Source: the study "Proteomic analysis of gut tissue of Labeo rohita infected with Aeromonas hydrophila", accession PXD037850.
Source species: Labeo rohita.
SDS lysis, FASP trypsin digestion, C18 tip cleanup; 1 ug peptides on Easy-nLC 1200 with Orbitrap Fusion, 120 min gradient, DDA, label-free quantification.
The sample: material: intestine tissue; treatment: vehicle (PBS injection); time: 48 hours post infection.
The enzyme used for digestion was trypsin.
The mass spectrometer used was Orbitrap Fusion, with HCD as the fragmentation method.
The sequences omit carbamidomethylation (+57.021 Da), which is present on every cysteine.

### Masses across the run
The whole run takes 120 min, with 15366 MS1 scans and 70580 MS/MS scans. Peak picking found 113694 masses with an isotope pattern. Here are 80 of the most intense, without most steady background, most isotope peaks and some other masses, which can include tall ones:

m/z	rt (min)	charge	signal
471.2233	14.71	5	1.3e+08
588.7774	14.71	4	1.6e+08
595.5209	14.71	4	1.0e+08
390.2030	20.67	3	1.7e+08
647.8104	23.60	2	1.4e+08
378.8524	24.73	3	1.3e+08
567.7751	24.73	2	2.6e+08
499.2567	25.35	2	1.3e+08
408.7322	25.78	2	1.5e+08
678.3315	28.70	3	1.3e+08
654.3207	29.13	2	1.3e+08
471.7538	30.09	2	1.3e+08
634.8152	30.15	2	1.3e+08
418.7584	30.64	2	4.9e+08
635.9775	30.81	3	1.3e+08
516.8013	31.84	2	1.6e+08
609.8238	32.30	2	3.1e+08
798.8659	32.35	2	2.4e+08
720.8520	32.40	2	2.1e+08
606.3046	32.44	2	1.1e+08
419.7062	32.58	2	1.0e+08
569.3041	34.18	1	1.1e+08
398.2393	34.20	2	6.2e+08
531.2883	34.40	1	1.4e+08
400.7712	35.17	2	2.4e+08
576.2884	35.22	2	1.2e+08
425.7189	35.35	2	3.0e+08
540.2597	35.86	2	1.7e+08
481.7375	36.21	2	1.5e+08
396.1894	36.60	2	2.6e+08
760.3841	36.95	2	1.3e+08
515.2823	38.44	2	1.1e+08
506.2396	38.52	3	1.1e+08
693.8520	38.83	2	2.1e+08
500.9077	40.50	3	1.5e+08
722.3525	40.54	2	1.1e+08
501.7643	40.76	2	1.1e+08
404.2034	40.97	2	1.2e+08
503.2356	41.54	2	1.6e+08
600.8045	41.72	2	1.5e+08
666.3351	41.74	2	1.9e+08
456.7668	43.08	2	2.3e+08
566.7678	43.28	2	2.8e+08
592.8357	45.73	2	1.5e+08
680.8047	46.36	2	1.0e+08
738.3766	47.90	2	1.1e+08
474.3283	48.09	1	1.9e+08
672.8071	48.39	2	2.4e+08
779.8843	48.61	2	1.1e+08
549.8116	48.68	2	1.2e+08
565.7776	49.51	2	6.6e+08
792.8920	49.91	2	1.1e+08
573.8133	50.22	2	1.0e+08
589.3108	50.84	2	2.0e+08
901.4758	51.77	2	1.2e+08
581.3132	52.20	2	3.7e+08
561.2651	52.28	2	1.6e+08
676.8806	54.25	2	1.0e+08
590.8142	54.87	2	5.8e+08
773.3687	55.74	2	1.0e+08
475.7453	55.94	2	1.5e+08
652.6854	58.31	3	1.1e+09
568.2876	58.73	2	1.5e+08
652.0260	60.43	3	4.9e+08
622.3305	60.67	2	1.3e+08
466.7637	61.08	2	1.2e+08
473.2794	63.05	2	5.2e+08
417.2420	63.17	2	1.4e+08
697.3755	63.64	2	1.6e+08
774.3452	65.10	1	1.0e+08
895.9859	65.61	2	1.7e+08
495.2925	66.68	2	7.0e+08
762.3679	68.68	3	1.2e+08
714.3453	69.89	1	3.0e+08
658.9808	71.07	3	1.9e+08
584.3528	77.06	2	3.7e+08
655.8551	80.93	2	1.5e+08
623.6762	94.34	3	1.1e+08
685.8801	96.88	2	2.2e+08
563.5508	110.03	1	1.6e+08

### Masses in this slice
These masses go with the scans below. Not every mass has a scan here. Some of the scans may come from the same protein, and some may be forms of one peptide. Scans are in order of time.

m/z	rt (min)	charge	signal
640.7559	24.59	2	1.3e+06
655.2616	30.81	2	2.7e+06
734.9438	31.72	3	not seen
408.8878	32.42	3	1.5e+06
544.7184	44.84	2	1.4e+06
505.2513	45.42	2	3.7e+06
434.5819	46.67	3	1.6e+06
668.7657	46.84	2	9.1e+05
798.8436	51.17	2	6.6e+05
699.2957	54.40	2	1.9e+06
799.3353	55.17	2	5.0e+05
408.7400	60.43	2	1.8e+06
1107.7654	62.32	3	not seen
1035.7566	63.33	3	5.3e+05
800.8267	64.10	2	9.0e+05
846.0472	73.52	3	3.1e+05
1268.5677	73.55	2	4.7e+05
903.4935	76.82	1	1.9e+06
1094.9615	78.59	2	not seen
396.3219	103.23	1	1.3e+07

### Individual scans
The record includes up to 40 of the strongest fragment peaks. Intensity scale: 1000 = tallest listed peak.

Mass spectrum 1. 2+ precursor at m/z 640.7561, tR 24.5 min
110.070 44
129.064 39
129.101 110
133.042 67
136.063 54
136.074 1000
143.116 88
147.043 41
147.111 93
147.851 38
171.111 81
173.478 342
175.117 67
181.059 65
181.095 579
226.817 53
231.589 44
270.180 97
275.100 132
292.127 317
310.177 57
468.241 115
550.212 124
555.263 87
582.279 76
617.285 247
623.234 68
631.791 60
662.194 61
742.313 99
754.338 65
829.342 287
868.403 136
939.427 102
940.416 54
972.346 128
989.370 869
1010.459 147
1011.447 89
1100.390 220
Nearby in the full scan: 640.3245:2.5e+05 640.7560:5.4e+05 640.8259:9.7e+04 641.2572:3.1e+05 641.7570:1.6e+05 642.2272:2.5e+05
Match: YQCSCNTGYK
Conf.: 99%
Other possibilities: n/a
Protein: Fibrillin-1 (ROHU_027527, A0A498M6Z5)
Labelled peaks:
129.10: y1-18
133.04: immonium C(cam)
136.07: immonium Y
147.11: y1
275.10: b2-17
292.13: b2
310.18: y2
468.24: y4
550.21: y9-18^2
582.28: y5
742.31: y6
829.34: y7
972.35: y8-17
989.37: y8
1100.39: y9-17

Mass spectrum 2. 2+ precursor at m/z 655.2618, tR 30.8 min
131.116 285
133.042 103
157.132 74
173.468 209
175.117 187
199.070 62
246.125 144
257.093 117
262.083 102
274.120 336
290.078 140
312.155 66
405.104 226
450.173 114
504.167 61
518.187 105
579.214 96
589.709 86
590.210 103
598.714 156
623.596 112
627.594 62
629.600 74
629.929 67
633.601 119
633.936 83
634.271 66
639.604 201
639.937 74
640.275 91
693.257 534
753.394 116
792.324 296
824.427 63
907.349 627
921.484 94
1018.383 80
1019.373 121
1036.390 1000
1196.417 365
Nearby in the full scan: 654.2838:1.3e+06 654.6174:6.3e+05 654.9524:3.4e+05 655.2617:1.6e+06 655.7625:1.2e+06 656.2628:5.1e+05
Match: ICEDVNECDR
Conf.: 99%
Other possibilities: n/a
Protein: Fibrillin-1 (ROHU_027527, A0A498M6Z5)
Labelled peaks:
133.04: immonium C(cam)
175.12: y1
246.13: a2
262.08: int. CE-28
274.12: b2
290.08: int. CE
405.10: int. CED
450.17: y3
518.19: b4
579.21: y4
589.71: y9-18^2
590.21: y9-18^2 13C
598.71: y9^2
693.26: y5
792.32: y6
907.35: y7
1018.38: y8-18
1019.37: y8-17
1036.39: y8
1196.42: y9

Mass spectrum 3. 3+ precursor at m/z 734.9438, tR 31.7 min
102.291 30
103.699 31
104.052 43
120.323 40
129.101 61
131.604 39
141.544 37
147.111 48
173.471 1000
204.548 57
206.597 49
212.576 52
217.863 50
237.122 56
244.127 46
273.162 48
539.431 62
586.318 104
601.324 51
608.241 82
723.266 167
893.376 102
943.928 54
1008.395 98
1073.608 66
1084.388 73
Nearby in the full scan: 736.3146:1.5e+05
Match: MCKDQNECEDGLDDCASR
Conf.: 60%
Other possibilities: n/a
Protein: Fibrillin-1 (ROHU_027527, A0A498M6Z5), if the peptide is right
Labelled peaks:
104.05: immonium M
608.24: y5
723.27: y6
893.38: y8
1008.40: y9

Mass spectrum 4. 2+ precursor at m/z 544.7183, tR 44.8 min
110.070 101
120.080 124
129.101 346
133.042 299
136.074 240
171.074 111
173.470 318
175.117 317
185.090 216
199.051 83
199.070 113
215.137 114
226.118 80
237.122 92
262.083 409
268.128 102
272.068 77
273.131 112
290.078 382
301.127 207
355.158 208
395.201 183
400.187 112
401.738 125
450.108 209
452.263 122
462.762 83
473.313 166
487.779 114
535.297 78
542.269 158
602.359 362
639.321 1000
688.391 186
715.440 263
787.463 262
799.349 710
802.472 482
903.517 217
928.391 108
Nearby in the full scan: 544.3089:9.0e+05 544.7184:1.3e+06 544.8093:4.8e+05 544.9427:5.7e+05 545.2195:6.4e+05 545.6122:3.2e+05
Match: CECPFGYR
Conf.: 99%
Other possibilities: n/a
Protein: Fibrillin-1 (ROHU_027527, A0A498M6Z5)
Labelled peaks:
120.08: immonium F
133.04: a1
136.07: immonium Y
175.12: y1
262.08: a2
272.07: b2-18
290.08: b2
395.20: y3
450.11: b3
542.27: y4
639.32: y5
799.35: y6
928.39: y7

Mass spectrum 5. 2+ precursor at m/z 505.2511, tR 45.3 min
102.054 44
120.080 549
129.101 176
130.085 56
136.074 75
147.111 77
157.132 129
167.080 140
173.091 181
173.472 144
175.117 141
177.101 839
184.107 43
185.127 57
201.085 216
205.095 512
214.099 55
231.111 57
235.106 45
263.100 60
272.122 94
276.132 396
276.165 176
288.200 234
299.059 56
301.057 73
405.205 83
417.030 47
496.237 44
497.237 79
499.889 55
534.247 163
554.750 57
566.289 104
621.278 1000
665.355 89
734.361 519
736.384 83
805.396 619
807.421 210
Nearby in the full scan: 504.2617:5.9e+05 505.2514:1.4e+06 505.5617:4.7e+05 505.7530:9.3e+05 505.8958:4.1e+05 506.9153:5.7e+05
Match: GFALSEETR
Conf.: 99%
Other possibilities: n/a
Protein: Fibrillin-1 (ROHU_027527, A0A498M6Z5)
Labelled peaks:
102.05: immonium E
120.08: immonium F
157.13: int. AL-28
175.12: y1
177.10: a2
185.13: int. AL
205.10: b2
276.13: b3
276.17: y2
405.21: y3
496.24: precursor-18^2
534.25: y4
621.28: y5
734.36: y6
805.40: y7

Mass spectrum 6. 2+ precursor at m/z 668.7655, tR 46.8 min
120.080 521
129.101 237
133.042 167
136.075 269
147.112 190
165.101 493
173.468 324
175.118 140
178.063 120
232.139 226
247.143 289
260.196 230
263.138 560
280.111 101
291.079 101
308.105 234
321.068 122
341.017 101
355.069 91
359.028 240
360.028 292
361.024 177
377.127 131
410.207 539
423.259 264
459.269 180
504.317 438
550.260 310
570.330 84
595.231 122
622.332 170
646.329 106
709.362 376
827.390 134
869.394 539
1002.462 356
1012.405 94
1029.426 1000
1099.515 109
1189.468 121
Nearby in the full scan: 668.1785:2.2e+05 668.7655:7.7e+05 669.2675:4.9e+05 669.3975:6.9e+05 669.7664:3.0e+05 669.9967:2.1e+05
Match: FCCCSYNIGR
Conf.: 99%
Other possibilities: n/a
Protein: Fibrillin-1 (ROHU_027527, A0A498M6Z5)
Labelled peaks:
120.08: immonium F
133.04: immonium C(cam)
136.08: immonium Y
175.12: y1
232.14: y2
280.11: a2
308.11: b2
459.27: y4
595.23: y9^2
622.33: y5
709.36: y6
869.39: y7
1012.41: y8-17
1029.43: y8
1189.47: y9

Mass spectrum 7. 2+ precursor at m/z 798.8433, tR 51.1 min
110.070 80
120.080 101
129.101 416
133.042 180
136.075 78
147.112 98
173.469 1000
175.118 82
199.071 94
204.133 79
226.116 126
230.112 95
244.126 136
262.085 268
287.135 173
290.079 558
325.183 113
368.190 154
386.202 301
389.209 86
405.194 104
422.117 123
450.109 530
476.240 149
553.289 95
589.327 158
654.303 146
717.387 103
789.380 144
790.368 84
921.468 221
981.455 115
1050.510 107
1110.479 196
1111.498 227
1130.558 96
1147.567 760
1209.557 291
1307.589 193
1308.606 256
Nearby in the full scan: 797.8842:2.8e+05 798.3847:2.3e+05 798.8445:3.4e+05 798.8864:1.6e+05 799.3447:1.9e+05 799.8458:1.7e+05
Match: CECPEGFQLSANGK
Conf.: 99%
Other possibilities: n/a
Protein: Fibrillin-1 (ROHU_027527, A0A498M6Z5)
Labelled peaks:
120.08: immonium F
129.10: y1-18
133.04: a1
147.11: y1
204.13: y2
262.09: a2
290.08: b2
386.20: int. LSAN
389.21: y4
422.12: a3
450.11: b3
476.24: y5
589.33: y6
654.30: y12^2
717.39: y7
921.47: y9
1050.51: y10
1147.57: y11
1307.59: y12

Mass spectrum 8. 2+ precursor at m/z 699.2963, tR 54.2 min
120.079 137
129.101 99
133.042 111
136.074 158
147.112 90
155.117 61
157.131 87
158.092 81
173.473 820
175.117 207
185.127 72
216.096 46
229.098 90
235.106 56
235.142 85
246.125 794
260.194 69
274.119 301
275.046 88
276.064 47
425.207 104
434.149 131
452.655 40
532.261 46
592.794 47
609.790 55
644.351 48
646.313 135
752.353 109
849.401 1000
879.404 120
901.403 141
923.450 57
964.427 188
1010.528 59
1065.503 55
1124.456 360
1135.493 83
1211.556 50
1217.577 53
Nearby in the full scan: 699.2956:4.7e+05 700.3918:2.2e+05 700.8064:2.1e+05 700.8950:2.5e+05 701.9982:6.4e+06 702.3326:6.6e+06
Match: CLCDPGYELDR
Conf.: 99%
Other possibilities: n/a
Protein: Fibrillin-1 (ROHU_027527, A0A498M6Z5)
Labelled peaks:
133.04: a1
136.07: immonium Y
158.09: y1-17
175.12: y1
246.13: a2
274.12: b2
276.06: int. CD
425.21: y7^2
434.15: b3
752.35: y6
849.40: y7
964.43: y8
1124.46: y9

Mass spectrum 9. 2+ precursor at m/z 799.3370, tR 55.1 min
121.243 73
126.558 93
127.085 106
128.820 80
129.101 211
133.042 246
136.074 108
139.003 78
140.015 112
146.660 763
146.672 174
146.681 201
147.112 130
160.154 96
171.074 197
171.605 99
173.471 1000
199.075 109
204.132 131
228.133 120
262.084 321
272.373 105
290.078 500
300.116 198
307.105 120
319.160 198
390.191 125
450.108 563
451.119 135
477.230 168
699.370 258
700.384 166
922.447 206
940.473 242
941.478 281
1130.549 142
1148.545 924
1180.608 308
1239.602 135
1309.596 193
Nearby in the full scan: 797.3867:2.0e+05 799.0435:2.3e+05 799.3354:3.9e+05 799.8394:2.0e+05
Relative to scan 7, the neutral mass is about 0.99 Da heavier. The peaks in common include scan 7's b2, b3, y1 and y2. Moved by the same mass: that scan's y4 to 390.19, y5 to 477.23, y9 to 922.45, y11 to 1148.55.
Match: CECPEGFQLSAN[Deamidated]GK
Conf.: 99%
Other possibilities: n/a
Protein: Fibrillin-1 (ROHU_027527, A0A498M6Z5)
Labelled peaks:
129.10: y1-18
133.04: a1
147.11: y1
204.13: y2
262.08: a2
290.08: b2
319.16: y3
390.19: y4
450.11: b3
477.23: y5
922.45: y9
1130.55: y11-18
1148.55: y11

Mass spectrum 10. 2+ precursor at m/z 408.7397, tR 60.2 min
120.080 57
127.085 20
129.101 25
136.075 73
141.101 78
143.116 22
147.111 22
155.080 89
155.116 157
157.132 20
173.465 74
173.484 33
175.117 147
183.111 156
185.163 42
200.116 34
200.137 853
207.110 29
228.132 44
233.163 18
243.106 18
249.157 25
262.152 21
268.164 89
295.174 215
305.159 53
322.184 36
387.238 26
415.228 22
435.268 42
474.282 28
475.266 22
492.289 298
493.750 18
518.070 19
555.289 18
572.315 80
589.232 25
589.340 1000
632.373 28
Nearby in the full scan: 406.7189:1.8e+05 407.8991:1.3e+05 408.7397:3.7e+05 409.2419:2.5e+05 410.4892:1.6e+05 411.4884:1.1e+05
Match: NIPGLFR
Conf.: 99%
Other possibilities: n/a
Protein: Fibrillin-1 (ROHU_027527, A0A498M6Z5)
Labelled peaks:
120.08: immonium F
127.09: int. PG-28
155.08: int. PG
175.12: y1
200.14: a2
228.13: b2
268.16: int. IPG
295.17: y5^2
305.16: y2-17
322.18: y2
415.23: int. PGLF
435.27: y3
475.27: y4-17
492.29: y4
572.32: y5-17
589.34: y5

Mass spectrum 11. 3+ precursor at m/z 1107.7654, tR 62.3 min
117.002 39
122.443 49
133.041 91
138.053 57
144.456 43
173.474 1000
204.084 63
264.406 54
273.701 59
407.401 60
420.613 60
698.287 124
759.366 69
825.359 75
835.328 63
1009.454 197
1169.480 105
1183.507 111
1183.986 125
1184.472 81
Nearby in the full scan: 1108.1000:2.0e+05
Match: GLCCCSAM[Oxidation]PGQGWGDPCEICPSPDEEAHK
Conf.: 60%
Other possibilities: n/a
Protein: Fibrillin-1 (ROHU_027527, A0A498M6Z5), if the peptide is right
Labelled peaks:
133.04: immonium C(cam)
825.36: y7
1009.45: y9
1169.48: y10
1183.51: y21^2

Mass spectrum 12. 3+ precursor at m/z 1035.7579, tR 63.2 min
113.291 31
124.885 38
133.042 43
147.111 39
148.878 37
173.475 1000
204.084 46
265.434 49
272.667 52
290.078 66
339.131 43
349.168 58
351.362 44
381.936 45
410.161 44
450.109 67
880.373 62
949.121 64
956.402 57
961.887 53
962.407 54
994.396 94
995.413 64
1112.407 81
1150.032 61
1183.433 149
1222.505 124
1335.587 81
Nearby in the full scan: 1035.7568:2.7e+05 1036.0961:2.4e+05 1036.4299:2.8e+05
Match: CECPEGHEIAPDGSACLDINECELSDK
Conf.: 90%
Other possibilities: n/a
Protein: Fibrillin-1 (ROHU_027527, A0A498M6Z5)
Labelled peaks:
133.04: a1
147.11: y1
290.08: b2
349.17: y3
450.11: b3
880.37: y7
961.89: y17^2
994.40: y8
1112.41: b9
1183.43: b10
1222.51: y10
1335.59: y11

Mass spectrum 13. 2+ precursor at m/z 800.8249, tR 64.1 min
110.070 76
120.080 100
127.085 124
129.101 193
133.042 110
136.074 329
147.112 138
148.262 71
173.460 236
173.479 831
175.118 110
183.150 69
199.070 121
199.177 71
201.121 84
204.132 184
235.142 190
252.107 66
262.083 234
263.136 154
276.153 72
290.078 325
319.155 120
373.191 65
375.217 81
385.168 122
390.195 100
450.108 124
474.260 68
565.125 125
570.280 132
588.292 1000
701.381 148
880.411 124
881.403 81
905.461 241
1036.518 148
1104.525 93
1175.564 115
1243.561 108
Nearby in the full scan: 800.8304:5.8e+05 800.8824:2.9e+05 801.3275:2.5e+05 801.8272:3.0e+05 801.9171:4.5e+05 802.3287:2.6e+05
Match: CECDMGFIPTADGK
Conf.: 99%
Other possibilities: n/a
Protein: Fibrillin-1 (ROHU_027527, A0A498M6Z5)
Labelled peaks:
120.08: immonium F
129.10: y1-18
133.04: a1
147.11: y1
204.13: y2
262.08: a2
290.08: b2
319.16: y3
385.17: int. PTAD
390.20: y4
450.11: b3
565.13: b4
570.28: y6-18
588.29: y6
701.38: y7
905.46: y9
1036.52: y10

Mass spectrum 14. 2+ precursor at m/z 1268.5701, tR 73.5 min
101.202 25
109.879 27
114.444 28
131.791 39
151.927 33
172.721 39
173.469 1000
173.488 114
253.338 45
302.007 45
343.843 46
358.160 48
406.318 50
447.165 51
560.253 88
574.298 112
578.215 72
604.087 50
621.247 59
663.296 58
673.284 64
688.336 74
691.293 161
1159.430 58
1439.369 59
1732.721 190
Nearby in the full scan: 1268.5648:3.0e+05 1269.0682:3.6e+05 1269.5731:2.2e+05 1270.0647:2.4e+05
Match: IMTTDEIPVDVDECTENPGICK
Conf.: 60%
Other possibilities: n/a
Protein: Fibrillin-1 (ROHU_027527, A0A498M6Z5), if the peptide is right
Labelled peaks:
358.16: int. DEI
574.30: y5
673.28: b6-18
688.34: y6
691.29: b6
1732.72: y15

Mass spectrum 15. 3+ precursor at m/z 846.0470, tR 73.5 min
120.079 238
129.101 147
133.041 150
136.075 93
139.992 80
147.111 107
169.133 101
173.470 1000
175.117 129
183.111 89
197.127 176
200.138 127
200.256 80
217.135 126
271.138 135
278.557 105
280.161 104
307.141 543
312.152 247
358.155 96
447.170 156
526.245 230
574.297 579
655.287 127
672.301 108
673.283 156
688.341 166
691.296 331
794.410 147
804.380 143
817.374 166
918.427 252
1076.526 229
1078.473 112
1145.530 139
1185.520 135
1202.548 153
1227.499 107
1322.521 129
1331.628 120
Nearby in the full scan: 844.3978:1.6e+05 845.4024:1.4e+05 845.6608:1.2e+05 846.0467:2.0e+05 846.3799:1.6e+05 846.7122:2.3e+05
Match: IMTTDEIPVDVDECTENPGICK
Conf.: 90%
Other possibilities: n/a
Protein: Fibrillin-1 (ROHU_027527, A0A498M6Z5)
Labelled peaks:
129.10: y1-18
133.04: immonium C(cam)
147.11: y1
217.14: a2
307.14: y2
312.15: int. PVD
447.17: int. TTDE
526.25: int. PVDVD
574.30: y5
655.29: int. PVDVDE
673.28: b6-18
688.34: y6
691.30: b6
804.38: b7
817.37: y7
918.43: y8
1078.47: y9
1322.52: y11

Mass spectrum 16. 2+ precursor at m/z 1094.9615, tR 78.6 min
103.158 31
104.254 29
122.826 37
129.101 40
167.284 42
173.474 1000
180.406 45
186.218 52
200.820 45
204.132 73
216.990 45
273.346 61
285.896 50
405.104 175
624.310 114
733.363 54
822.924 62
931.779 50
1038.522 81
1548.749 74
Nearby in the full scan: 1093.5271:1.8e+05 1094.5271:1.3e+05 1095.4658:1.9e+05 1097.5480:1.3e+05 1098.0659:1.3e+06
Match: CEDIDECTQTAEICIFGK
Conf.: 60%
Other possibilities: n/a
Protein: Fibrillin-1 (ROHU_027527, A0A498M6Z5), if the peptide is right
Labelled peaks:
129.10: y1-18
204.13: y2
405.10: b3
624.31: y5
1038.52: y9

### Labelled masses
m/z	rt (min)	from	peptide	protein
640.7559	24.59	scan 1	YQCSCNTGYK	Fibrillin-1 (A0A498M6Z5)
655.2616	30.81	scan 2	ICEDVNECDR	Fibrillin-1 (A0A498M6Z5)
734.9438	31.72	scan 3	MCKDQNECEDGLDDCASR (uncertain)	Fibrillin-1 (A0A498M6Z5), if the peptide is right
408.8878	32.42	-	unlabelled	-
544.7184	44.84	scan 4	CECPFGYR	Fibrillin-1 (A0A498M6Z5)
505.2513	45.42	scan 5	GFALSEETR	Fibrillin-1 (A0A498M6Z5)
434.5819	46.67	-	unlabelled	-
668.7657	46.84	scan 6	FCCCSYNIGR	Fibrillin-1 (A0A498M6Z5)
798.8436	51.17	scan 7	CECPEGFQLSANGK	Fibrillin-1 (A0A498M6Z5)
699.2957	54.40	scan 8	CLCDPGYELDR	Fibrillin-1 (A0A498M6Z5)
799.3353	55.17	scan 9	CECPEGFQLSAN[Deamidated]GK	Fibrillin-1 (A0A498M6Z5)
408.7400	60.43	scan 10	NIPGLFR	Fibrillin-1 (A0A498M6Z5)
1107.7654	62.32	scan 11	GLCCCSAM[Oxidation]PGQGWGDPCEICPSPDEEAHK (uncertain)	Fibrillin-1 (A0A498M6Z5), if the peptide is right
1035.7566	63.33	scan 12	CECPEGHEIAPDGSACLDINECELSDK	Fibrillin-1 (A0A498M6Z5)
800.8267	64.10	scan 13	CECDMGFIPTADGK	Fibrillin-1 (A0A498M6Z5)
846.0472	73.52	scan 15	IMTTDEIPVDVDECTENPGICK	Fibrillin-1 (A0A498M6Z5)
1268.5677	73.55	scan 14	IMTTDEIPVDVDECTENPGICK (uncertain)	Fibrillin-1 (A0A498M6Z5), if the peptide is right
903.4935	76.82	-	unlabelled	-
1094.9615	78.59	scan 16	CEDIDECTQTAEICIFGK (uncertain)	Fibrillin-1 (A0A498M6Z5), if the peptide is right
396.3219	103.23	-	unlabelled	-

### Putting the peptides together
- Scans 1, 2, 4, 5, 6, 7, 8, 9, 10, 12, 13 and 15: 11 peptides of Fibrillin-1 (ROHU_027527, A0A498M6Z5). These scans cover residues 1069-1095, 1109-1118, 1277-1290, 1311-1328, 1485-1503, 1567-1576, 1819-1832, 1899-1920 and 1933-1940 of its 2589 residues. Scans 3, 11, 14 and 16 may belong here too.